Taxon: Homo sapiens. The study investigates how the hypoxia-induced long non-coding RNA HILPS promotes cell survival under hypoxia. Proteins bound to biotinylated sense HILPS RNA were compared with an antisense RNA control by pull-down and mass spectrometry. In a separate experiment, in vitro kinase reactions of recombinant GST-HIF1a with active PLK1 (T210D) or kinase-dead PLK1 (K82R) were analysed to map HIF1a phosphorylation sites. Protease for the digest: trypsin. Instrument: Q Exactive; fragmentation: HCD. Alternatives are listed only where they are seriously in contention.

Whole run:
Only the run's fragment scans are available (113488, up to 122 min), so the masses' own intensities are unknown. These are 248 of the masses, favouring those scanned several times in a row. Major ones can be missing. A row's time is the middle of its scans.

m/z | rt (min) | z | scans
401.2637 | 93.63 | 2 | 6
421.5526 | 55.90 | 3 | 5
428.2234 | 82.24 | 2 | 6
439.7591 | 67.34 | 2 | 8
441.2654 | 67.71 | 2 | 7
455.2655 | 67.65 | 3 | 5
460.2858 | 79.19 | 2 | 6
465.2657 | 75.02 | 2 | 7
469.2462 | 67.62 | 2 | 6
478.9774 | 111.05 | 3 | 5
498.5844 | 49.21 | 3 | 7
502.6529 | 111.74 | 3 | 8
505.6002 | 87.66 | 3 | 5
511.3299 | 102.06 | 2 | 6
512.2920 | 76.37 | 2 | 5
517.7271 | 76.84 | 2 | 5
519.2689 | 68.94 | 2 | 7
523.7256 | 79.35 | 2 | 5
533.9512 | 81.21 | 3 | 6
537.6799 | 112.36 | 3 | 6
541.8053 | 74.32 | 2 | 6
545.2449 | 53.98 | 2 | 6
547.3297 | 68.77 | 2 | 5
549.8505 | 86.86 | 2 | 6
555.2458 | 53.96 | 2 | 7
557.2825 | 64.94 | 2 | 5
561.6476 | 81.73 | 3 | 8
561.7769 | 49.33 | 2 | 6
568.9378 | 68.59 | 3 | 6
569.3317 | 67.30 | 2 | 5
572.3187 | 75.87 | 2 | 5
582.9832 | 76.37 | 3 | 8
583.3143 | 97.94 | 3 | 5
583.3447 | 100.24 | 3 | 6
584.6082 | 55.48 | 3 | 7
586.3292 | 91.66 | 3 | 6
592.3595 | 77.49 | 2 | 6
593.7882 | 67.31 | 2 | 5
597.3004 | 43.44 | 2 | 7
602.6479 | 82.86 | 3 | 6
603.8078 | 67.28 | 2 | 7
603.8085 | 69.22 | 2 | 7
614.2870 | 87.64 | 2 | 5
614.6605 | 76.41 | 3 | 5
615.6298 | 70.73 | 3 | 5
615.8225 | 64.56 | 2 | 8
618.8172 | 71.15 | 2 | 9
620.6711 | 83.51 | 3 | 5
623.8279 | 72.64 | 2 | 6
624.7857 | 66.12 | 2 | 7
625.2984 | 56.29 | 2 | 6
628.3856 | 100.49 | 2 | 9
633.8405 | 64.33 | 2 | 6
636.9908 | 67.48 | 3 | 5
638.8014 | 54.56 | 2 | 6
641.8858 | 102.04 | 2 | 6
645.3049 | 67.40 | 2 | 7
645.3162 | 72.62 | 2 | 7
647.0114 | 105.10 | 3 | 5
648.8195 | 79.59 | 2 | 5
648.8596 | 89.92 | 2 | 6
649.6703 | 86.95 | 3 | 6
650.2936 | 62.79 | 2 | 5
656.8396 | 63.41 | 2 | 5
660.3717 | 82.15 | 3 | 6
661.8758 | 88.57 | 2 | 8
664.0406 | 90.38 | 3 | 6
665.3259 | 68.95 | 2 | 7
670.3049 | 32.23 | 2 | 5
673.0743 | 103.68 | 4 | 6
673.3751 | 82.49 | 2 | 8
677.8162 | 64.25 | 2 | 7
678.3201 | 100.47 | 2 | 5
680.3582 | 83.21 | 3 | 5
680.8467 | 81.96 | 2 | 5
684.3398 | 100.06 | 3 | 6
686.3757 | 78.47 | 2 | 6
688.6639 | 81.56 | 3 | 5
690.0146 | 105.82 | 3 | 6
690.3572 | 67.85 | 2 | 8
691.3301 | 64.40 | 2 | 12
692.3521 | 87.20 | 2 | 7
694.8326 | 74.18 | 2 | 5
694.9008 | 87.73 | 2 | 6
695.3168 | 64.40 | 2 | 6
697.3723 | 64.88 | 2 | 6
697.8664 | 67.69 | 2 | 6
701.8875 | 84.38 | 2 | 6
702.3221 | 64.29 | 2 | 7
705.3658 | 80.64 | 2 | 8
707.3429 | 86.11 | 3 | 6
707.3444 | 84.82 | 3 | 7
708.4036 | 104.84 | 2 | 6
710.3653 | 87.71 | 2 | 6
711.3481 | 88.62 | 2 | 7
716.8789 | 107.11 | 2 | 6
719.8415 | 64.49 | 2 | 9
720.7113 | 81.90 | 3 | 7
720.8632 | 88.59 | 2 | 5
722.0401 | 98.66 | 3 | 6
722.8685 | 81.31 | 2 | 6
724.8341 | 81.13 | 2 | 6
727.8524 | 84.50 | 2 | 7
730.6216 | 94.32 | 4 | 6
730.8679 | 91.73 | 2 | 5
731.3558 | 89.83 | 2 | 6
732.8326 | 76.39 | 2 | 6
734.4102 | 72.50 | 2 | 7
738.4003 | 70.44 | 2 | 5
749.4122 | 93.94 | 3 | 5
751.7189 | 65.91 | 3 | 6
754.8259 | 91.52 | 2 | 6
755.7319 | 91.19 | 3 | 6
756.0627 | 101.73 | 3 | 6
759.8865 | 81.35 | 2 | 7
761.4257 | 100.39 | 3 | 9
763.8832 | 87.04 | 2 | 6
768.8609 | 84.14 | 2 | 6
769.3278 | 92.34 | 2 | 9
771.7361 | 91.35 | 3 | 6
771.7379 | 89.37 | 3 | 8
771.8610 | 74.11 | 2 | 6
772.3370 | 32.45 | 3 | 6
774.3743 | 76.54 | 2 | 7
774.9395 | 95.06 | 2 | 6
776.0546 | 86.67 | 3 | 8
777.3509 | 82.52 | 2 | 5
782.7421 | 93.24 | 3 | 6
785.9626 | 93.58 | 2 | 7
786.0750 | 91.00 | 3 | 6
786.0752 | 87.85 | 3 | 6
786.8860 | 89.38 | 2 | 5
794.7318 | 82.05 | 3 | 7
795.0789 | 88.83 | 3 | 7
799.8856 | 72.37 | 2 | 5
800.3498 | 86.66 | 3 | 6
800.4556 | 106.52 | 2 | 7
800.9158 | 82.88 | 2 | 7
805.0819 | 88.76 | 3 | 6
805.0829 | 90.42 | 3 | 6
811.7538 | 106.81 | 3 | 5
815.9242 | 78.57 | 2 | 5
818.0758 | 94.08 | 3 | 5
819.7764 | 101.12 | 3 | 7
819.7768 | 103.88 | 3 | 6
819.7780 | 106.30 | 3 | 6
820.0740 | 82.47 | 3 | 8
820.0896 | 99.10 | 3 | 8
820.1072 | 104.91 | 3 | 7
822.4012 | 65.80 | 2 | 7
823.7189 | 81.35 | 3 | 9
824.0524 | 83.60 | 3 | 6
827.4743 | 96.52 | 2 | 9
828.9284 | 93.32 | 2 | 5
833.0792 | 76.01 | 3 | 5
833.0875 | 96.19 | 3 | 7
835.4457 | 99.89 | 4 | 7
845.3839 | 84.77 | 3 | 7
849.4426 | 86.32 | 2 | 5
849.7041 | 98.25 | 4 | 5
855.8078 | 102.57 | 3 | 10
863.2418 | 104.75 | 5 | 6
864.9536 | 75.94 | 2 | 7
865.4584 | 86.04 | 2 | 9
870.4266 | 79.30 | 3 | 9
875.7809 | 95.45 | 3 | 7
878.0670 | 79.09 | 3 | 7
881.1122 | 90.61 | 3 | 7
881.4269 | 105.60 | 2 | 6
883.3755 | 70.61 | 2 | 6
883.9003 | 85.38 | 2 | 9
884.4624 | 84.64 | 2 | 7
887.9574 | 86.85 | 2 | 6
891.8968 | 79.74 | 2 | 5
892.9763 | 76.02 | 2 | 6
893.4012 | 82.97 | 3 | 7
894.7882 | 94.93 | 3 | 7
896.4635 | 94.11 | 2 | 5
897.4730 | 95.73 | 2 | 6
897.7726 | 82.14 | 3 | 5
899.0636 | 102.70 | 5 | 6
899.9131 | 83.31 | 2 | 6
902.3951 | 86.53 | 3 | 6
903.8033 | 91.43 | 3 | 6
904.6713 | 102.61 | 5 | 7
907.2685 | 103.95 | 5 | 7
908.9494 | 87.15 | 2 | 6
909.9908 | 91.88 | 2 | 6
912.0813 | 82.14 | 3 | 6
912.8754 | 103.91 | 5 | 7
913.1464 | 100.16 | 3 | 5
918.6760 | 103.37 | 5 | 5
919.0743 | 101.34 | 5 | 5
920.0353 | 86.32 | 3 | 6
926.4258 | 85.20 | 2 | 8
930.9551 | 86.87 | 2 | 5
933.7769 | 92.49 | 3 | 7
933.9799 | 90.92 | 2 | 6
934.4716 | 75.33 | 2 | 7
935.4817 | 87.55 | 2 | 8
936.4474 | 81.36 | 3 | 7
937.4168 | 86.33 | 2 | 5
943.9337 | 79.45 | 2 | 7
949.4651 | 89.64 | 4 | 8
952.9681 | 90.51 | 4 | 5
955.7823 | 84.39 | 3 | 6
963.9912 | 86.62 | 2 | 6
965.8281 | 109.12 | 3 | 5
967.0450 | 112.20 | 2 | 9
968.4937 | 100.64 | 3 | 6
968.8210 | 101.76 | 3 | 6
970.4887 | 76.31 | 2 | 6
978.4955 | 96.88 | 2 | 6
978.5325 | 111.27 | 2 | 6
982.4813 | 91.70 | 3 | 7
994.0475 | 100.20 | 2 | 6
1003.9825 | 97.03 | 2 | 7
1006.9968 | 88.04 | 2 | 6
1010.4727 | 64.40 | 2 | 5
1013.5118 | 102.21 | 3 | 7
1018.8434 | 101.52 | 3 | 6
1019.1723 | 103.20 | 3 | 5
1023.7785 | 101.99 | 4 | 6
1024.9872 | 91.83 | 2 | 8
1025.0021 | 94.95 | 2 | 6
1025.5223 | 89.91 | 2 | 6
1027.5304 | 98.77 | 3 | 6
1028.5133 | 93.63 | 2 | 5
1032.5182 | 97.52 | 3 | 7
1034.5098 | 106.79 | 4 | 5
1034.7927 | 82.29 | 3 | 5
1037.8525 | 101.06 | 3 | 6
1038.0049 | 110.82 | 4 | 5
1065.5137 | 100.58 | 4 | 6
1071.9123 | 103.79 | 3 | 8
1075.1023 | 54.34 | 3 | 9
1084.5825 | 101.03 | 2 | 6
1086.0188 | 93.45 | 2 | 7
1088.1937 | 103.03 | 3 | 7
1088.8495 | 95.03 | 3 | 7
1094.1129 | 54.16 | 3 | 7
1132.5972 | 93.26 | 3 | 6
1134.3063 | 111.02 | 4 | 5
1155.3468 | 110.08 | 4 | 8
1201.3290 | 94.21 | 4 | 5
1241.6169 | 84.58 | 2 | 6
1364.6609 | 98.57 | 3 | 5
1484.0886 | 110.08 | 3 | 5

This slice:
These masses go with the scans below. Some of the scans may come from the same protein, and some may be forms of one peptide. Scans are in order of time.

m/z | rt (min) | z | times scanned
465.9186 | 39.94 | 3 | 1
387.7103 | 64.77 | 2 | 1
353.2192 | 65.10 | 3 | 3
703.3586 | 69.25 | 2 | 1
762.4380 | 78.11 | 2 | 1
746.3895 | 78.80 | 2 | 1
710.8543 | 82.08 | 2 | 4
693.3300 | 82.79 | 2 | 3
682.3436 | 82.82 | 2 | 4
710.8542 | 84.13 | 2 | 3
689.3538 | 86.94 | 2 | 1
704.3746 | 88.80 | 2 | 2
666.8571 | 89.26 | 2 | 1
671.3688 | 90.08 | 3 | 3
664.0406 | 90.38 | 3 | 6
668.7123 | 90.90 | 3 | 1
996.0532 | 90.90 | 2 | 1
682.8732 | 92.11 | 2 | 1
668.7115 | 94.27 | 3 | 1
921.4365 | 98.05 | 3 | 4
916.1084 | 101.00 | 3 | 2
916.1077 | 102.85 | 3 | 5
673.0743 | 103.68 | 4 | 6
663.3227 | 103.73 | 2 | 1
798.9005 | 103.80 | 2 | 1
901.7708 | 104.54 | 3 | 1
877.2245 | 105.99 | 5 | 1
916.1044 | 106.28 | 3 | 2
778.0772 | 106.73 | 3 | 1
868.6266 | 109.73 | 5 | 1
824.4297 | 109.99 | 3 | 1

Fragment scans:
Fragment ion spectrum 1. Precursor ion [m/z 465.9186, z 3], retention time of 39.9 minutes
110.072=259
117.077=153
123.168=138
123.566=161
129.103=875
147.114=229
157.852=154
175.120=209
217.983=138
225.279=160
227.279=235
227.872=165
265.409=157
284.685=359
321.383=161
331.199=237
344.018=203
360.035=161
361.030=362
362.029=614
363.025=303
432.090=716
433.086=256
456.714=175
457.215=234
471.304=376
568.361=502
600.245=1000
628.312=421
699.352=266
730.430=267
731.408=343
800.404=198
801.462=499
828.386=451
Fragment matches:
m/z 175.12: y1
m/z 471.30: y4
m/z 568.36: y5
m/z 284.69: y5 2+
m/z 628.31: b5
m/z 699.35: b6
m/z 828.39: b7
Matches: {"RNEIDAEPPAKR": "fairly high, 90%"}
Source protein: Ribosome biogenesis protein BRX1 homolog (BRIX1, Q8TDN6)

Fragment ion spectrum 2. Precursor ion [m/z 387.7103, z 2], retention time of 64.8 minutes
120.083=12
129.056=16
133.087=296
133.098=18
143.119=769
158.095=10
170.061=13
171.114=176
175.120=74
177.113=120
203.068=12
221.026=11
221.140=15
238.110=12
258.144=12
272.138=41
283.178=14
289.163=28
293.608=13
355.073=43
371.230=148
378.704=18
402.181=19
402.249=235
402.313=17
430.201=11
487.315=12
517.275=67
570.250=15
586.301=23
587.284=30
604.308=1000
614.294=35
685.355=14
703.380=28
Fragment matches:
m/z 175.12: y1
m/z 289.16: y2
m/z 402.25: y3
m/z 517.28: y4
m/z 604.31: y5
m/z 703.38: y6
m/z 171.11: b2
m/z 258.14: b3
m/z 158.10: y1-NH3
m/z 272.14: y2-NH3
m/z 586.30: y5-H2O
m/z 587.28: y5-NH3
m/z 143.12: a2
m/z 378.70: parent-H2O 2+
m/z 203.07: SD internal
Matches: {"AVSDLNR": "high, 99%"}
Source protein: Pyruvate carboxylase, mitochondrial (PC, P11498)

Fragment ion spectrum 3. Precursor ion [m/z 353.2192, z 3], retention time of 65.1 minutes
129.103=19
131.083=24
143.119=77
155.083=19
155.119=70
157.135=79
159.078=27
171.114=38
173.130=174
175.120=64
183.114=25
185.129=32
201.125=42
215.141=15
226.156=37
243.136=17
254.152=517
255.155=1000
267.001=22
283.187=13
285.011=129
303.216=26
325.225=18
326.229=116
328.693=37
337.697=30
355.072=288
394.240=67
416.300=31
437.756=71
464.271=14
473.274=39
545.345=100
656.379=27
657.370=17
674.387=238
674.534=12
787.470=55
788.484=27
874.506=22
Fragment matches:
m/z 303.22: y2
m/z 545.35: y4
m/z 674.39: y5
m/z 337.70: y5 2+
m/z 787.47: y6
m/z 394.24: y6 2+
m/z 129.10: y1-H2O
m/z 656.38: y5-H2O
m/z 328.69: y5-H2O 2+
m/z 183.11: b2-NH3
m/z 254.15: b3-NH3
Matches: {"AKALELERK": "high, 98%"}
Source protein: Apolipoprotein L6 (APOL6, Q9BWW8)

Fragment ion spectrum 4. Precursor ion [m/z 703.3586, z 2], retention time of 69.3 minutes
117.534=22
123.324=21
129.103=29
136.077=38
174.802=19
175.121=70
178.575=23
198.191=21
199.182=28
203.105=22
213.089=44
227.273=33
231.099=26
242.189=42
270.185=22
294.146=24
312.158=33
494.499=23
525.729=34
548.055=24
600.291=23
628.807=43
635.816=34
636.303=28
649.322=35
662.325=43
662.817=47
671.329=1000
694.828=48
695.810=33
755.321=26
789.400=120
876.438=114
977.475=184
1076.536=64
Fragment matches:
m/z 175.12: y1
m/z 789.40: y7
m/z 876.44: y8
m/z 977.48: y9
m/z 1076.54: y10
m/z 231.10: b2
m/z 213.09: b2-H2O
m/z 312.16: b3-H2O
m/z 203.11: a2
m/z 694.83: parent-NH3 2+
Matches: {"ETVVTSPMEGTVR": "high, 99%"}
Source protein: Pyruvate carboxylase, mitochondrial (PC, P11498)

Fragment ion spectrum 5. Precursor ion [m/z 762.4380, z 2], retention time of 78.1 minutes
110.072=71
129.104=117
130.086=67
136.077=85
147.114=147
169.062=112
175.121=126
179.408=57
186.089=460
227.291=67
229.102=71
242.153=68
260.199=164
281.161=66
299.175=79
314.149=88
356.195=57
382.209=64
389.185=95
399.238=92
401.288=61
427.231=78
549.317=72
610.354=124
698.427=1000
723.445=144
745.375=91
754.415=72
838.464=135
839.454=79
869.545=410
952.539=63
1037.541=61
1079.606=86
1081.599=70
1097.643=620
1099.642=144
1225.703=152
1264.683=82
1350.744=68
Fragment matches:
m/z 147.11: y1
m/z 260.20: y2
m/z 869.55: y8
m/z 1097.64: y10
m/z 549.32: y10 2+
m/z 1225.70: y12
m/z 186.09: b2
m/z 299.18: b3
m/z 356.20: b4
m/z 427.23: b5
m/z 1264.68: b13
m/z 129.10: y1-H2O
m/z 130.09: y1-NH3
m/z 169.06: b2-NH3
m/z 281.16: b3-H2O
m/z 399.24: a5
m/z 229.10: PM internal
m/z 242.15: QI internal
Matches: {"GQIGAPMPGKVIDIK": "high, 99%"}
Source protein: Pyruvate carboxylase, mitochondrial (PC, P11498)

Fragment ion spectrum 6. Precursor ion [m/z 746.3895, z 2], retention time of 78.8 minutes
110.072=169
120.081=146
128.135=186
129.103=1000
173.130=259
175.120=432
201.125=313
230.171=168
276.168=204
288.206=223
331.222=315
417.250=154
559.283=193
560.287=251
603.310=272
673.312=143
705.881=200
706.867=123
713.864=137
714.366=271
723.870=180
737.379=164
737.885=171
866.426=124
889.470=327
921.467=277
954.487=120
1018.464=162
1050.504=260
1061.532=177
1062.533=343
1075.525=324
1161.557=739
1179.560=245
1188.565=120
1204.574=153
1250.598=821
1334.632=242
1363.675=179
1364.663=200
Fragment matches:
m/z 175.12: y1
m/z 417.25: y3
m/z 921.47: y7
m/z 1050.50: y8
m/z 1179.56: y9
m/z 1250.60: y10
m/z 1363.68: y11
m/z 1075.53: b9
m/z 1161.56: y9-H2O
m/z 737.38: parent-H2O 2+
m/z 737.89: parent-NH3 2+
m/z 120.08: imm(F)
Matches: {"KIAEEFEVELER": "high, 99%"}
Source protein: Pyruvate carboxylase, mitochondrial (PC, P11498)

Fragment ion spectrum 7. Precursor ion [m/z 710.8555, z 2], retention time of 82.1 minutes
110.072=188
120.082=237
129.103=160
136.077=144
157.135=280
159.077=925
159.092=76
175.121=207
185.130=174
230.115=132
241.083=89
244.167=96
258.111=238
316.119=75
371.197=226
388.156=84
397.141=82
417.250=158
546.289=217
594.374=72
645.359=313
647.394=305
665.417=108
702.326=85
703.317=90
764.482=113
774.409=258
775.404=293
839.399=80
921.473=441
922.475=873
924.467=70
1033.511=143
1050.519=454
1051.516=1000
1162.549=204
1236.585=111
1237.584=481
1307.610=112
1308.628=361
Compared with scan 6, this peptide measures about 71.07 Da lighter. The peaks in common include that scan's y1, y3, y7 and y8.
Fragment matches:
m/z 175.12: y1
m/z 417.25: y3
m/z 546.29: y4
m/z 645.36: y5
m/z 774.41: y6
m/z 921.47: y7
m/z 1050.52: y8
m/z 1236.59: y9
m/z 1307.61: y10
m/z 185.13: b2
m/z 371.20: b3
m/z 1033.51: y8-NH3
m/z 157.14: a2
m/z 120.08: imm(F)
Matches: {"IAE(cam)EFEVELER": "fairly high, 90%"}
Source protein: Pyruvate carboxylase, mitochondrial (PC, P11498)

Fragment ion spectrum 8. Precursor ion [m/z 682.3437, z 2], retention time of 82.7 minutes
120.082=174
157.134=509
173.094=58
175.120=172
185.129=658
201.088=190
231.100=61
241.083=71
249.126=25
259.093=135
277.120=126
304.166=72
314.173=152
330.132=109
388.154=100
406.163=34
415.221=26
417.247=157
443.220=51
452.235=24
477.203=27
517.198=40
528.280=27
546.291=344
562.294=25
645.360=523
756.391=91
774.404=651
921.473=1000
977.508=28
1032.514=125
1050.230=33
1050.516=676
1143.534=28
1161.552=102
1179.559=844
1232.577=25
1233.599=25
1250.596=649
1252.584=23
Compared with scan 7, this peptide measures about 57.02 Da lighter. Shared peaks include that scan's b2, y1, y3, y4, y5, y6, y7 and y8. Moved by the same mass: scan 7's b3 to 314.17, y9 to 1179.56, y10 to 1250.60.
Fragment matches:
m/z 175.12: y1
m/z 304.17: y2
m/z 417.25: y3
m/z 546.29: y4
m/z 645.36: y5
m/z 774.40: y6
m/z 921.47: y7
m/z 1050.52: y8
m/z 1179.56: y9
m/z 1250.60: y10
m/z 185.13: b2
m/z 314.17: b3
m/z 443.22: b4
m/z 528.28: y4-H2O
m/z 756.39: y6-H2O
m/z 452.24: y7-H2O 2+
m/z 1032.51: y8-H2O
m/z 1161.55: y9-H2O
m/z 1232.58: y10-H2O
m/z 157.13: a2
m/z 415.22: a4
m/z 173.09: AE-CO internal
m/z 201.09: AE internal
m/z 231.10: EE-CO internal
m/z 241.08: EE-H2O internal
m/z 249.13: EF-CO internal
m/z 259.09: EE internal
m/z 277.12: EF internal
m/z 330.13: AEE internal
m/z 388.15: EEF-H2O internal
m/z 406.16: EEF internal
m/z 477.20: AEEF internal
m/z 120.08: imm(F)
Matches: {"IAEEFEVELER": "high, 99%"}
Source protein: Pyruvate carboxylase, mitochondrial (PC, P11498)

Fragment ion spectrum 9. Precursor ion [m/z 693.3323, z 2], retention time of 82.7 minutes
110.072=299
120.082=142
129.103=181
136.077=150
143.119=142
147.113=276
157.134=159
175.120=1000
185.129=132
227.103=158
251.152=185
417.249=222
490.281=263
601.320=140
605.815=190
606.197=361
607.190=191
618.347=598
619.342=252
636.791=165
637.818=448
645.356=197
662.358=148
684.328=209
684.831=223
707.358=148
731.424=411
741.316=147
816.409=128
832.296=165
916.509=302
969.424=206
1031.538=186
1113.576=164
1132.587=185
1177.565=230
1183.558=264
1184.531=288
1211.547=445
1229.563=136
Compared with scan 8, this peptide measures about 21.98 Da heavier. Recurring here: scan 8's b2, y1, y3 and y5.
Fragment matches:
m/z 175.12: y1
m/z 417.25: y3
m/z 645.36: y5
m/z 636.79: y10 2+
m/z 185.13: b2
m/z 741.32: b6
m/z 969.42: b8
m/z 1211.55: b10
m/z 1184.53: y9-NH3
m/z 157.13: a2
m/z 1183.56: a10
m/z 684.33: parent-H2O 2+
m/z 684.83: parent-NH3 2+
m/z 120.08: imm(F)
Matches: {"IAEEFEVELER + a sodium ion in place of a proton (+21.982 Da) (site open)": "fairly high, 90%"}
Source protein: Pyruvate carboxylase, mitochondrial (PC, P11498)

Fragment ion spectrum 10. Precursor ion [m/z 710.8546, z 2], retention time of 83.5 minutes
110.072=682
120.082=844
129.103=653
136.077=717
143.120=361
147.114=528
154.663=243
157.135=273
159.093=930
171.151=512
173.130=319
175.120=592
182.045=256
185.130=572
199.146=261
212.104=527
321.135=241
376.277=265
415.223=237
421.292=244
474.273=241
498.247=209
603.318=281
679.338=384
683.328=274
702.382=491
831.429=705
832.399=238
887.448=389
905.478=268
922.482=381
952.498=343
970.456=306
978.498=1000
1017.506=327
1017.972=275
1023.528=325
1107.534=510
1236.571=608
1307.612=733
Same precursor as scan 7. A modification may sit on another residue here, which would move the fragments between the two sites. Shared peaks include scan 7's b2, y1, y9 and y10.
Fragment matches:
m/z 175.12: y1
m/z 474.27: y3
m/z 603.32: y4
m/z 702.38: y5
m/z 831.43: y6
m/z 978.50: y7
m/z 1107.53: y8
m/z 1236.57: y9
m/z 1307.61: y10
m/z 185.13: b2
m/z 157.14: a2
m/z 120.08: imm(F)
Matches: {"IAEEFEVELE(cam)R": "medium, 70%", "none of these": "very low, 30%"}
Source protein: Pyruvate carboxylase, mitochondrial (PC, P11498), if the peptide is right

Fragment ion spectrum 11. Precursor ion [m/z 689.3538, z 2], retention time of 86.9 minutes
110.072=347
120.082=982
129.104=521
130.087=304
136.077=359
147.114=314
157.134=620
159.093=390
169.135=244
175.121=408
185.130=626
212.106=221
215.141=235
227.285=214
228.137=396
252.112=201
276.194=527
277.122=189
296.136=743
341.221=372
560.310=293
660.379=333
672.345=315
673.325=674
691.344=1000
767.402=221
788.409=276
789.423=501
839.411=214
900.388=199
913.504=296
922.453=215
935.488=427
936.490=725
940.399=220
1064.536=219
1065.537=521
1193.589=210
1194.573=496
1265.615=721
Fragment matches:
m/z 175.12: y1
m/z 560.31: y4
m/z 935.49: y7
m/z 1064.54: y8
m/z 1193.59: y9
m/z 185.13: b2
m/z 157.13: a2
m/z 120.08: imm(F)
Matches: {"IAEEFEVE(me)LER": "low, 45%", "IAEEFEVELE(me)R": "low, 45%", "none of these": "very low, 10%"}
The peaks do not settle the modification site.
Source protein: Pyruvate carboxylase, mitochondrial (PC, P11498)

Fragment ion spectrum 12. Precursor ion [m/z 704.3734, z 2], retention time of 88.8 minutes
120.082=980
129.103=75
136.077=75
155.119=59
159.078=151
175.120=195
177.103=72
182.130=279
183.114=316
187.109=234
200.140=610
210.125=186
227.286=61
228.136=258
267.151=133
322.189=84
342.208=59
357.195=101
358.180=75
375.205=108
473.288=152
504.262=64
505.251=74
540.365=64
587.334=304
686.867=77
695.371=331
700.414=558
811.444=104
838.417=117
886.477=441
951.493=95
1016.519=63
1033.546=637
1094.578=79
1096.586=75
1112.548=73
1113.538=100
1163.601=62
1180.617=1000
Fragment matches:
m/z 175.12: y1
m/z 473.29: y4
m/z 587.33: y5
m/z 700.41: y6
m/z 886.48: y7
m/z 1033.55: y8
m/z 1180.62: y9
m/z 228.14: b2
m/z 375.21: b3
m/z 1016.52: y8-NH3
m/z 1163.60: y9-NH3
m/z 210.13: b2-H2O
m/z 357.20: b3-H2O
m/z 358.18: b3-NH3
m/z 504.26: b4-H2O
m/z 505.25: b4-NH3
m/z 200.14: a2
m/z 695.37: parent-H2O 2+
m/z 120.08: imm(F)
Matches: {"QVFFE(cam)LNGQLR": "fairly high, 90%"}
Source protein: Pyruvate carboxylase, mitochondrial (PC, P11498)

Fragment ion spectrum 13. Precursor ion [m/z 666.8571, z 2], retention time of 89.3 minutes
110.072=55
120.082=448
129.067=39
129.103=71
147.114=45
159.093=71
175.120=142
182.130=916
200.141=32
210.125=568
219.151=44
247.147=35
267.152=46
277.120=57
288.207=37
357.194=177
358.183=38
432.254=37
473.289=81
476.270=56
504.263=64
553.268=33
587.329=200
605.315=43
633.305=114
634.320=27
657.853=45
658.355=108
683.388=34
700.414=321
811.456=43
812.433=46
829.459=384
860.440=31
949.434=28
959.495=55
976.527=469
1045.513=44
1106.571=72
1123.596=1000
Fragment matches: none made
Matches: no peptide assigned

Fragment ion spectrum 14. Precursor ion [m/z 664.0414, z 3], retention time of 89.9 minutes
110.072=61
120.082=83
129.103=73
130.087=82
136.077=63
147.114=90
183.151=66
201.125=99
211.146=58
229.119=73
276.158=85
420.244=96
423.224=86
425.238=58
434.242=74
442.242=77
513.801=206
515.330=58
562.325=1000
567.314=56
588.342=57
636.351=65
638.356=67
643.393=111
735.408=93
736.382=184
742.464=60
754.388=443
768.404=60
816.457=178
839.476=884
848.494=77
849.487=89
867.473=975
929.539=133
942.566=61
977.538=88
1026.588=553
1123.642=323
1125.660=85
Fragment matches:
m/z 147.11: y1
m/z 276.16: y2
m/z 588.34: y5
m/z 816.46: y7
m/z 929.54: y8
m/z 1026.59: y9
m/z 513.80: y9 2+
m/z 1123.64: y10
m/z 562.33: y10 2+
m/z 229.12: b2
m/z 442.24: b4
m/z 754.39: b8
m/z 867.47: b9
m/z 434.24: b9 2+
m/z 129.10: y1-H2O
m/z 130.09: y1-NH3
m/z 736.38: b8-H2O
m/z 425.24: b9-H2O 2+
m/z 636.35: b13-H2O 2+
m/z 201.13: a2
m/z 839.48: a9
m/z 183.15: LP-CO internal
m/z 211.15: LP internal
m/z 423.22: PPLD internal
m/z 567.31: PLDLQ internal
m/z 638.36: PLDLQA internal
Matches: {"VEGRPGASLPPLDLQALEK": "high, 99%"}
Source protein: Pyruvate carboxylase, mitochondrial (PC, P11498)

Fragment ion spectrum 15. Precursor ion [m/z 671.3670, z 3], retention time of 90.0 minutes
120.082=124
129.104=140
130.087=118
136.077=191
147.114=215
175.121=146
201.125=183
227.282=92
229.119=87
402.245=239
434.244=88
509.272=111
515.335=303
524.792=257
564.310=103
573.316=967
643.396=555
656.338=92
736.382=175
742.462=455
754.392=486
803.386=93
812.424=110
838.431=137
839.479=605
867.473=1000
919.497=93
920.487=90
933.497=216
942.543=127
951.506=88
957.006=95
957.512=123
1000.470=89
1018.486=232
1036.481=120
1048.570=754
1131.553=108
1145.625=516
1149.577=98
Compared with scan 14, this peptide measures about 21.98 Da heavier. Shared peaks include scan 14's b2, b8, b9, b9 2+ and y1. Shifted by that mass, divided by the ion's charge: that scan's y7 to 838.43, y8 to 951.51, y9 to 1048.57, y9 2+ to 524.79, y10 to 1145.63.
Fragment matches:
m/z 147.11: y1
m/z 838.43: y7
m/z 951.51: y8
m/z 1048.57: y9
m/z 524.79: y9 2+
m/z 1145.63: y10
m/z 573.32: y10 2+
m/z 957.01: y18 2+
m/z 229.12: b2
m/z 754.39: b8
m/z 867.47: b9
m/z 434.24: b9 2+
m/z 656.34: b13 2+
m/z 812.42: b16 2+
m/z 933.50: b18 2+
m/z 129.10: y1-H2O
m/z 130.09: y1-NH3
m/z 564.31: y10-H2O 2+
m/z 736.38: b8-H2O
m/z 201.13: a2
m/z 839.48: a9
m/z 957.51: y18 2+ 13C
Matches: {"VEGRPGASLPPLDLQALEK + a sodium ion in place of a proton (+21.982 Da) (site open)": "fairly high, 90%"}
Source protein: Pyruvate carboxylase, mitochondrial (PC, P11498)

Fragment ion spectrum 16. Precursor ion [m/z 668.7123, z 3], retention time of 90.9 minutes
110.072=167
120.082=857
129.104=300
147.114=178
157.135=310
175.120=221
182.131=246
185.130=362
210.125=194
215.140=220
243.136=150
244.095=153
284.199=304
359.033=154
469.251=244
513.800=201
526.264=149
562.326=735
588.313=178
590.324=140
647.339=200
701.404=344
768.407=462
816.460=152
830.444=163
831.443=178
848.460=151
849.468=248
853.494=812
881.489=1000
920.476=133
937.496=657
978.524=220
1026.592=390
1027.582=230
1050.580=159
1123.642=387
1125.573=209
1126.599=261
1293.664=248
Fragment matches:
m/z 147.11: y1
m/z 816.46: y7
m/z 1026.59: y9
m/z 513.80: y9 2+
m/z 1123.64: y10
m/z 562.33: y10 2+
m/z 243.14: b2
m/z 768.41: b8
m/z 881.49: b9
m/z 129.10: y1-H2O
m/z 215.14: a2
m/z 853.49: a9
Matches: {"VE(me)GRPGASLPPLDLQALEK": "low, 40%", "none of these": "low, 60%"}
Source protein: Pyruvate carboxylase, mitochondrial (PC, P11498), if the peptide is right

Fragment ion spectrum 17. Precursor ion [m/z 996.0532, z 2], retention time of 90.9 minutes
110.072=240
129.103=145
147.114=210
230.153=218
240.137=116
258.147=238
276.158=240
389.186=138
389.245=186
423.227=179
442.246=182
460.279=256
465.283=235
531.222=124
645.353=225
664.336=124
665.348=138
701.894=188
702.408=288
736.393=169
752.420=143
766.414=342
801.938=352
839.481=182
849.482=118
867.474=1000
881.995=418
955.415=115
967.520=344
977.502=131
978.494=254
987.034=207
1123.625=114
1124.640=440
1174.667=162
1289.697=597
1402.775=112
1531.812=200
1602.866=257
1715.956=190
Against scan 14, the neutral mass is about 0.99 Da heavier. The peaks in common include scan 14's b4, b9, y1 and y2. Moved by the same mass: scan 14's y10 to 1124.64.
Fragment matches:
m/z 147.11: y1
m/z 276.16: y2
m/z 389.25: y3
m/z 460.28: y4
m/z 702.41: y6
m/z 1124.64: y10
m/z 882.00: y17 2+
m/z 442.25: b4
m/z 867.47: b9
m/z 1174.67: b12
m/z 1289.70: b13
m/z 645.35: b13 2+
m/z 1402.78: b14
m/z 701.89: b14 2+
m/z 1531.81: b15
m/z 766.41: b15 2+
m/z 1602.87: b16
m/z 801.94: b16 2+
m/z 1715.96: b17
m/z 129.10: y1-H2O
m/z 258.15: a3
m/z 839.48: a9
m/z 987.03: parent-H2O 2+
m/z 423.23: PPLD internal
Matches: {"VEGRPGASLPPLDLQ(deam)ALEK": "high, 99%"}
Source protein: Pyruvate carboxylase, mitochondrial (PC, P11498)

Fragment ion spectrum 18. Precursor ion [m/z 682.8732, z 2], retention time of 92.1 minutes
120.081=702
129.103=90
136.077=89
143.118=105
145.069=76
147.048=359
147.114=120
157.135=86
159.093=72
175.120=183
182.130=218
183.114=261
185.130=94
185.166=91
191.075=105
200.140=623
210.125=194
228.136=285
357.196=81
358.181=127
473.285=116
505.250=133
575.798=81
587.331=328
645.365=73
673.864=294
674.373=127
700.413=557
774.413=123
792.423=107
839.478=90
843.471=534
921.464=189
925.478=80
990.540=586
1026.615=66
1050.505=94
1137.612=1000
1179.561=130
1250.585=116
Compared with scan 12, this peptide measures about 43.00 Da lighter. Shared peaks include scan 12's b2, y1, y4, y5 and y6. Shifted by that mass: scan 12's y7 to 843.47, y8 to 990.54, y9 to 1137.61.
Fragment matches:
m/z 175.12: y1
m/z 473.29: y4
m/z 587.33: y5
m/z 700.41: y6
m/z 843.47: y7
m/z 990.54: y8
m/z 1137.61: y9
m/z 228.14: b2
m/z 210.13: b2-H2O
m/z 357.20: b3-H2O
m/z 358.18: b3-NH3
m/z 505.25: b4-NH3
m/z 200.14: a2
m/z 673.86: parent-H2O 2+
m/z 120.08: imm(F)
Matches: {"QVFFE(me)LNGQLR": "fairly high, 90%"}
Source protein: Pyruvate carboxylase, mitochondrial (PC, P11498)

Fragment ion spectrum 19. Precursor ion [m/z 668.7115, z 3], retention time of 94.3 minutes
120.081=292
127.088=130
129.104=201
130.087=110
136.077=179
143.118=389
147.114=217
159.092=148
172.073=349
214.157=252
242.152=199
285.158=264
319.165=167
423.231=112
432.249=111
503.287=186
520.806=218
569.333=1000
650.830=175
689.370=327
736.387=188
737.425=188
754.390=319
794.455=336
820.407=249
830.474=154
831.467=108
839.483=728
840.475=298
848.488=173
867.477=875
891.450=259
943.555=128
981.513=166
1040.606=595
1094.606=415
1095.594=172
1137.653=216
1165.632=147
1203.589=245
Fragment matches:
m/z 147.11: y1
m/z 830.47: y7
m/z 943.56: y8
m/z 1040.61: y9
m/z 520.81: y9 2+
m/z 1137.65: y10
m/z 569.33: y10 2+
m/z 754.39: b8
m/z 867.48: b9
m/z 129.10: y1-H2O
m/z 130.09: y1-NH3
m/z 736.39: b8-H2O
m/z 839.48: a9
Matches: {"VEGRPGASLPPLDLQALE(me)K": "very low, 25%", "VEGRPGASLPPLD(me)LQALEK": "very low, 10%", "none of these": "medium, 65%"}
The peaks do not settle the modification site.
Source protein: Pyruvate carboxylase, mitochondrial (PC, P11498), if the peptide is right

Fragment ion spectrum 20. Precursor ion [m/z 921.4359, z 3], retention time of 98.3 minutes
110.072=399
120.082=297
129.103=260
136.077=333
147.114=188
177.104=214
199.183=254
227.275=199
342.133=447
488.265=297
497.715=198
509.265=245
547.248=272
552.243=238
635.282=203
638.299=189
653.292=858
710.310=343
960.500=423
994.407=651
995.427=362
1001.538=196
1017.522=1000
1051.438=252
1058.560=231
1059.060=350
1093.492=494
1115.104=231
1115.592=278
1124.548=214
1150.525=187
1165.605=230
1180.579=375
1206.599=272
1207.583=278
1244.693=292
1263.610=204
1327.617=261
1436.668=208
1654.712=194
Fragment matches:
m/z 147.11: y1
m/z 488.27: y3
m/z 1017.52: y8
m/z 509.27: y8 2+
m/z 1180.58: y9
m/z 1327.62: y10
m/z 552.24: b5
m/z 653.29: b6
m/z 994.41: b9
m/z 497.72: b9 2+
m/z 1093.49: b10
m/z 547.25: b10 2+
m/z 129.10: y1-H2O
m/z 635.28: b6-H2O
m/z 638.30: b12-H2O 2+
m/z 342.13: PED internal
m/z 110.07: imm(H)
m/z 120.08: imm(F)
m/z 136.08: imm(Y)
Matches: {"HGEEVTPEDVLSAAM(ox)YPDVFAH(cam)FK": "low, 40%", "none of these": "low, 60%"}
Source protein: Pyruvate carboxylase, mitochondrial (PC, P11498), if the peptide is right

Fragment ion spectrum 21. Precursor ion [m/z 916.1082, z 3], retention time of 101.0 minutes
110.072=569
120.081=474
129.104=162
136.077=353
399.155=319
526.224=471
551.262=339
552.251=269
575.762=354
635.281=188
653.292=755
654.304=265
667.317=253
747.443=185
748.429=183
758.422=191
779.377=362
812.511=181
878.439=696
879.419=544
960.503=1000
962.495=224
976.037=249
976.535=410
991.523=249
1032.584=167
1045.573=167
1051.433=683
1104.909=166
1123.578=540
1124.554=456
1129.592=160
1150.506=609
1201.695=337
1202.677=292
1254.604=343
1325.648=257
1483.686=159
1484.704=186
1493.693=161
Fragment matches:
m/z 748.43: y6
m/z 960.50: y8
m/z 1123.58: y9
m/z 1254.60: y10
m/z 1325.65: y11
m/z 552.25: b5
m/z 653.29: b6
m/z 1051.43: b9
m/z 526.22: b9 2+
m/z 1150.51: b10
m/z 575.76: b10 2+
m/z 129.10: y1-H2O
m/z 635.28: b6-H2O
m/z 399.16: PE(cam)D internal
m/z 110.07: imm(H)
m/z 120.08: imm(F)
m/z 136.08: imm(Y)
Matches: {"HGEEVTPE(cam)DVLSAAMYPDVFAHFK": "very low, 20%", "HGEEVTPED(cam)VLSAAMYPDVFAHFK": "very low, 15%", "none of these": "medium, 65%"}
The peaks do not settle the modification site.
Source protein: Pyruvate carboxylase, mitochondrial (PC, P11498), if the peptide is right

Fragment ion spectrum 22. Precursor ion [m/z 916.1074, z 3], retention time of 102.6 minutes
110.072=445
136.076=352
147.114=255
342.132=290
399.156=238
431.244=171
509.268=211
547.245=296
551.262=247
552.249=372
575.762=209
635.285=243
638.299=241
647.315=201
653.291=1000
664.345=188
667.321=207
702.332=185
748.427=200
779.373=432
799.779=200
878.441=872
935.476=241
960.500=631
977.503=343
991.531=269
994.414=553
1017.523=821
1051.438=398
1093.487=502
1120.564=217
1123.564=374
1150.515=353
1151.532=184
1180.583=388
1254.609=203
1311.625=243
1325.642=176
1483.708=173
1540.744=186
Fragment matches:
m/z 147.11: y1
m/z 431.24: y3
m/z 748.43: y6
m/z 960.50: y8
m/z 1123.56: y9
m/z 1254.61: y10
m/z 1325.64: y11
m/z 1483.71: y13
m/z 552.25: b5
m/z 653.29: b6
m/z 1051.44: b9
m/z 1150.52: b10
m/z 575.76: b10 2+
m/z 635.29: b6-H2O
m/z 702.33: b13-H2O 2+
m/z 399.16: PE(cam)D internal
m/z 667.32: PDVFAH internal
m/z 110.07: imm(H)
m/z 136.08: imm(Y)
Matches: {"HGEEVTPE(cam)DVLSAAMYPDVFAHFK": "very low, 15%", "HGEEVTPED(cam)VLSAAMYPDVFAHFK": "very low, 10%", "HGEEVTPEDVLSAAMYPD(cam)VFAHFK": "very low, 10%", "none of these": "medium, 65%"}
The peaks do not settle the modification site.
Source protein: Pyruvate carboxylase, mitochondrial (PC, P11498), if the peptide is right

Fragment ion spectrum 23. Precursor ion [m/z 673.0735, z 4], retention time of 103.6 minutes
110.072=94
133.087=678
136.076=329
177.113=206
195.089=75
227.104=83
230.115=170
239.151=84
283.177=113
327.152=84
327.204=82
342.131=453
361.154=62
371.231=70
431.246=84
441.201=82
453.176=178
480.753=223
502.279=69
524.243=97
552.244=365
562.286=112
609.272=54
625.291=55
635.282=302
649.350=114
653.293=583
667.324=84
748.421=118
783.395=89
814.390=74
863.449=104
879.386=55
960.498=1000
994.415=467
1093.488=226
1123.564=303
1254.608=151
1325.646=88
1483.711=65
Fragment matches:
m/z 431.25: y3
m/z 502.28: y4
m/z 649.35: y5
m/z 748.42: y6
m/z 863.45: y7
m/z 960.50: y8
m/z 480.75: y8 2+
m/z 1123.56: y9
m/z 562.29: y9 2+
m/z 1254.61: y10
m/z 1325.65: y11
m/z 1483.71: y13
m/z 195.09: b2
m/z 453.18: b4
m/z 552.24: b5
m/z 653.29: b6
m/z 327.15: b6 2+
m/z 879.39: b8
m/z 994.42: b9
m/z 1093.49: b10
m/z 635.28: b6-H2O
m/z 227.10: PE internal
m/z 230.12: SAA internal
m/z 342.13: PED internal
m/z 361.15: SAAM internal
m/z 371.23: VLSA internal
m/z 441.20: PEDV internal
m/z 667.32: PDVFAH internal
m/z 110.07: imm(H)
m/z 136.08: imm(Y)
Matches: {"HGEEVTPEDVLSAAMYPDVFAHFK": "high, 99%"}
Source protein: Pyruvate carboxylase, mitochondrial (PC, P11498)

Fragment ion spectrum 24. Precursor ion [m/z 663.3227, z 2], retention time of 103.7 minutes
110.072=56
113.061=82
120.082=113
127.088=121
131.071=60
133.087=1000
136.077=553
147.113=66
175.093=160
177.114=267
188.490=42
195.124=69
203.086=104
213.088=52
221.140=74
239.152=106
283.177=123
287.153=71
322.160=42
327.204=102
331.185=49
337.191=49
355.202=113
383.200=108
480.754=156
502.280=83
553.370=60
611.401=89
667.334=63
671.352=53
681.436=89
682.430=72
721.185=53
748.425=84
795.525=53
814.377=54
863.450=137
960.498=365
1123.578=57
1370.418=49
Compared with scan 23, this peptide measures about 1363.63 Da lighter. The peaks in common include scan 23's y4, y6, y7, y8, y8 2+ and y9.
Fragment matches:
m/z 147.11: y1
m/z 502.28: y4
m/z 748.43: y6
m/z 863.45: y7
m/z 960.50: y8
m/z 480.75: y8 2+
m/z 1123.58: y9
m/z 203.09: b2
m/z 175.09: a2
m/z 110.07: imm(H)
m/z 120.08: imm(F)
m/z 136.08: imm(Y)
Matches: {"AMYPDVFAHFK": "high, 99%"}
Source protein: Pyruvate carboxylase, mitochondrial (PC, P11498)

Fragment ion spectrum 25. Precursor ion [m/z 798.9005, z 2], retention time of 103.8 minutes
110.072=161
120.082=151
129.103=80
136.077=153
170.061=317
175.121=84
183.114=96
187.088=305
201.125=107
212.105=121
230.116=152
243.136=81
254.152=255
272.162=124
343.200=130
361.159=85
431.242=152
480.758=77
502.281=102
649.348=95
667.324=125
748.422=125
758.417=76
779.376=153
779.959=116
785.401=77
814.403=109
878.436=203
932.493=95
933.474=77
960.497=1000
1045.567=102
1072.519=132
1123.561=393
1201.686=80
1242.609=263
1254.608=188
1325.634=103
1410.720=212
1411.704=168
Relative to scan 24, the neutral mass is about 271.16 Da heavier. Recurring here: scan 24's y4, y6, y8, y8 2+ and y9.
Fragment matches:
m/z 431.24: y3
m/z 502.28: y4
m/z 649.35: y5
m/z 748.42: y6
m/z 960.50: y8
m/z 480.76: y8 2+
m/z 1123.56: y9
m/z 1254.61: y10
m/z 1325.63: y11
m/z 201.13: b2
m/z 272.16: b3
m/z 343.20: b4
m/z 129.10: y1-H2O
m/z 183.11: b2-H2O
m/z 254.15: b3-H2O
m/z 212.11: SAA-H2O internal
m/z 230.12: SAA internal
m/z 361.16: SAAM internal
m/z 667.32: PDVFAH internal
m/z 110.07: imm(H)
m/z 120.08: imm(F)
m/z 136.08: imm(Y)
Matches: {"LSAAMYPDVFAHFK": "high, 99%"}
Source protein: Pyruvate carboxylase, mitochondrial (PC, P11498)

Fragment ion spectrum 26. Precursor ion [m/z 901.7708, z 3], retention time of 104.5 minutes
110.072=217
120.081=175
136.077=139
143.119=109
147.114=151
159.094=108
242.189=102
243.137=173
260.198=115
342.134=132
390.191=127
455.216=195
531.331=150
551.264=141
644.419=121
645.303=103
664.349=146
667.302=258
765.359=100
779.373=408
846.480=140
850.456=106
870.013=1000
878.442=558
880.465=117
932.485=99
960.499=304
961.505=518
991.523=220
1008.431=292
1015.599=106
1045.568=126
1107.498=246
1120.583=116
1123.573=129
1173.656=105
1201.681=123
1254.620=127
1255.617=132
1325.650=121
Fragment matches:
m/z 147.11: y1
m/z 960.50: y8
m/z 1123.57: y9
m/z 1254.62: y10
m/z 1325.65: y11
m/z 667.30: b6
m/z 1008.43: b9
m/z 1107.50: b10
m/z 645.30: b12-H2O 2+
m/z 342.13: PED internal
m/z 110.07: imm(H)
m/z 120.08: imm(F)
m/z 136.08: imm(Y)
m/z 1255.62: y10 13C
Matches: {"HGE(me)EVTPEDVLSAAMYPDVFAHFK": "very low, 20%", "HGEE(me)VTPEDVLSAAMYPDVFAHFK": "very low, 20%", "none of these": "low, 60%"}
The peaks do not settle the modification site.
Source protein: Pyruvate carboxylase, mitochondrial (PC, P11498), if the peptide is right

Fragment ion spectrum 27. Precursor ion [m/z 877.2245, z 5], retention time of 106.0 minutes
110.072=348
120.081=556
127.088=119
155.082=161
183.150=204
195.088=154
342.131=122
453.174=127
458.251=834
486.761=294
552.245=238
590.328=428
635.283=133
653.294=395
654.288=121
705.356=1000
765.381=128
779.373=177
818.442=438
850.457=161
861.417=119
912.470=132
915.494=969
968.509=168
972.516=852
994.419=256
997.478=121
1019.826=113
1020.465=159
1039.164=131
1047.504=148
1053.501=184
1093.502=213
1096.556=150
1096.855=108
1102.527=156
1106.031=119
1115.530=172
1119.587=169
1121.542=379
Fragment matches: none made
Matches: unassigned

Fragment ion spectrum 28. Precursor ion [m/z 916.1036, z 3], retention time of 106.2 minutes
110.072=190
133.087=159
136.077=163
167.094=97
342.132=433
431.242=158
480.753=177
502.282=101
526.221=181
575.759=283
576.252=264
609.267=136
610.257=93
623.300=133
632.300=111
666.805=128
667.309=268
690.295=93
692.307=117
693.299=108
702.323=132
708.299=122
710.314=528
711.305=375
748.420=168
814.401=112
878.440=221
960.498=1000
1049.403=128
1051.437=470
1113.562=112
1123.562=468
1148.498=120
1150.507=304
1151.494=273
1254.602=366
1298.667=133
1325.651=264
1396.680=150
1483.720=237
Fragment matches:
m/z 431.24: y3
m/z 502.28: y4
m/z 748.42: y6
m/z 960.50: y8
m/z 480.75: y8 2+
m/z 1123.56: y9
m/z 1254.60: y10
m/z 1325.65: y11
m/z 1396.68: y12
m/z 1483.72: y13
m/z 609.27: b5
m/z 710.31: b6
m/z 1051.44: b9
m/z 526.22: b9 2+
m/z 1150.51: b10
m/z 575.76: b10 2+
m/z 632.30: b11 2+
m/z 692.31: b6-H2O
m/z 623.30: b11-H2O 2+
m/z 666.81: b12-H2O 2+
m/z 702.32: b13-H2O 2+
m/z 167.09: a1
m/z 342.13: PED internal
m/z 110.07: imm(H)
m/z 136.08: imm(Y)
Matches: {"H(cam)GEEVTPEDVLSAAMYPDVFAHFK": "very low, 25%", "HGE(cam)EVTPEDVLSAAMYPDVFAHFK": "very low, 20%", "HGEE(cam)VTPEDVLSAAMYPDVFAHFK": "very low, 20%", "(cam)-HGEEVTPEDVLSAAMYPDVFAHFK": "very low, 10%", "none of these": "very low, 25%"}
The peaks do not settle the modification site.
Source protein: Pyruvate carboxylase, mitochondrial (PC, P11498), if the peptide is right

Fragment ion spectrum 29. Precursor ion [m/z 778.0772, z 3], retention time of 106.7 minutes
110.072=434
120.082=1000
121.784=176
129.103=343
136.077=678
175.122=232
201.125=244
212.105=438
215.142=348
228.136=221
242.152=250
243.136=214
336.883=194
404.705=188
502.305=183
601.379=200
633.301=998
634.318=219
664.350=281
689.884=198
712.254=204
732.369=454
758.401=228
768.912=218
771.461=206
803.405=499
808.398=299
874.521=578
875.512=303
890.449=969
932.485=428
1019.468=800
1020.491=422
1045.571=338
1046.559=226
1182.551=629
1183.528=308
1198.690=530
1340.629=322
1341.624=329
Fragment matches: none made
Matches: unidentified

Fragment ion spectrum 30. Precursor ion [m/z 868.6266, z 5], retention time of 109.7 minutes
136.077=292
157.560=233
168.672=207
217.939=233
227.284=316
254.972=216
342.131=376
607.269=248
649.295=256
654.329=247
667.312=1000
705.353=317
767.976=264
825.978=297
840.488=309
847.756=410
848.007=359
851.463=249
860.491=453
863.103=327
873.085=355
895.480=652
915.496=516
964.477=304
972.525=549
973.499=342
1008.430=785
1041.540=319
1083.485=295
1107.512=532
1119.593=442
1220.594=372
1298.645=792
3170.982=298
Fragment matches:
m/z 705.35: y6
m/z 915.50: y8
m/z 972.53: y9
m/z 1119.59: y10
m/z 1298.65: y23 2+
m/z 667.31: b6
m/z 1008.43: b9
m/z 1107.51: b10
m/z 1220.59: b11
m/z 654.33: b12 2+
m/z 649.30: b6-H2O
m/z 342.13: PED internal
m/z 136.08: imm(Y)
Matches: {"HGE(me)EVTPEDVLSAAMYPDVFAHFKDFTATFGPLDSLNTR": "very low, 20%", "HGEE(me)VTPEDVLSAAMYPDVFAHFKDFTATFGPLDSLNTR": "very low, 20%", "none of these": "low, 60%"}
The peaks do not settle the modification site.
Source protein: Pyruvate carboxylase, mitochondrial (PC, P11498), if the peptide is right

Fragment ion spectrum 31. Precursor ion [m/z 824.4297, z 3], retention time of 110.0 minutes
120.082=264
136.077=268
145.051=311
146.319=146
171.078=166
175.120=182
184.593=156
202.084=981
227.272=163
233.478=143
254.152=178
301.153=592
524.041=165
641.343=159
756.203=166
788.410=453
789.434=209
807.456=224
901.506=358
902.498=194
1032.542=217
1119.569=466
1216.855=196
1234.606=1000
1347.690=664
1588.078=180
Fragment matches:
m/z 175.12: y1
m/z 641.34: y5
m/z 788.41: y6
m/z 901.51: y7
m/z 1032.54: y8
m/z 1119.57: y9
m/z 1234.61: y10
m/z 1347.69: y11
m/z 807.46: b9-NH3
m/z 202.08: SN internal
m/z 301.15: SNV internal
m/z 120.08: imm(F)
m/z 136.08: imm(Y)
Matches: {"IIGPNGSGKSNVIDSMLFVFGYR": "fairly high, 90%"}
Source protein: Structural maintenance of chromosomes protein 4 (SMC4, Q9NTJ3)

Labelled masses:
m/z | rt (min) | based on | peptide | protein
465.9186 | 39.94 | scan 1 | RNEIDAEPPAKR | BRIX1
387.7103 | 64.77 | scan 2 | AVSDLNR | PC
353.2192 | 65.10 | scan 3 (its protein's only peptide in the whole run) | AKALELERK | APOL6 (rests on one peptide)
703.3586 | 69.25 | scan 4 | ETVVTSPMEGTVR | PC
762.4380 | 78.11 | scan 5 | GQIGAPMPGKVIDIK | PC
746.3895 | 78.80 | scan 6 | KIAEEFEVELER | PC
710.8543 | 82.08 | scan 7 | IAE(cam)EFEVELER | PC
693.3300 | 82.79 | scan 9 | IAEEFEVELER with a sodium ion in place of a proton (+21.982 Da) (unlocalised) | PC
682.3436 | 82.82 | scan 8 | IAEEFEVELER | PC
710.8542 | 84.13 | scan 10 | IAEEFEVELE(cam)R (uncertain) | PC, if the peptide is right
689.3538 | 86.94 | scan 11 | IAEEFEVE(me)LER (site uncertain) | PC
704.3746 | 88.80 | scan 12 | QVFFE(cam)LNGQLR | PC
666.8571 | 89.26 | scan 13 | unassigned | -
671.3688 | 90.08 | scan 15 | VEGRPGASLPPLDLQALEK, carrying a sodium ion in place of a proton (+21.982 Da) at an undetermined site | PC
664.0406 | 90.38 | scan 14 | VEGRPGASLPPLDLQALEK | PC
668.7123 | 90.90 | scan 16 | VE(me)GRPGASLPPLDLQALEK (only a guess) | PC, if the peptide is right
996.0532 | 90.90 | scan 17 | VEGRPGASLPPLDLQ(deam)ALEK | PC
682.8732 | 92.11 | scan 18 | QVFFE(me)LNGQLR | PC
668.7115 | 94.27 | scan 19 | VEGRPGASLPPLDLQALE(me)K (only a guess) | PC, if the peptide is right
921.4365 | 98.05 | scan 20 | HGEEVTPEDVLSAAM(ox)YPDVFAH(cam)FK (only a guess) | PC, if the peptide is right
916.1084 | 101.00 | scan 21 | HGEEVTPE(cam)DVLSAAMYPDVFAHFK (only a guess) | PC, if the peptide is right
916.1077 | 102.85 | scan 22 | HGEEVTPE(cam)DVLSAAMYPDVFAHFK (only a guess) | PC, if the peptide is right
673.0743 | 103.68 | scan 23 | HGEEVTPEDVLSAAMYPDVFAHFK | PC
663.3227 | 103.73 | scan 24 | AMYPDVFAHFK | PC
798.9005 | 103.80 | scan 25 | LSAAMYPDVFAHFK | PC
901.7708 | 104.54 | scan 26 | HGE(me)EVTPEDVLSAAMYPDVFAHFK (only a guess) | PC, if the peptide is right
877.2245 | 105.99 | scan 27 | unassigned | -
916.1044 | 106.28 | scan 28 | H(cam)GEEVTPEDVLSAAMYPDVFAHFK (only a guess) | PC, if the peptide is right
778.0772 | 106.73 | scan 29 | unassigned | -
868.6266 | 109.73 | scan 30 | HGE(me)EVTPEDVLSAAMYPDVFAHFKDFTATFGPLDSLNTR (only a guess) | PC, if the peptide is right
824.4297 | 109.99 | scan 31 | IIGPNGSGKSNVIDSMLFVFGYR | SMC4

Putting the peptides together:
- Scans 2, 4, 5, 6, 7, 8, 9, 11, 12, 14, 15, 17, 18, 23, 24 and 25: 10 peptides of Pyruvate carboxylase, mitochondrial (PC, P11498). These scans cover residues 974-992, 998-1021, 1043-1054, 1064-1070, 1075-1085, 1110-1124 and 1146-1158 of its 1178 residues. Scans 10, 16, 19, 20, 21, 22, 26, 28 and 30 may belong here too.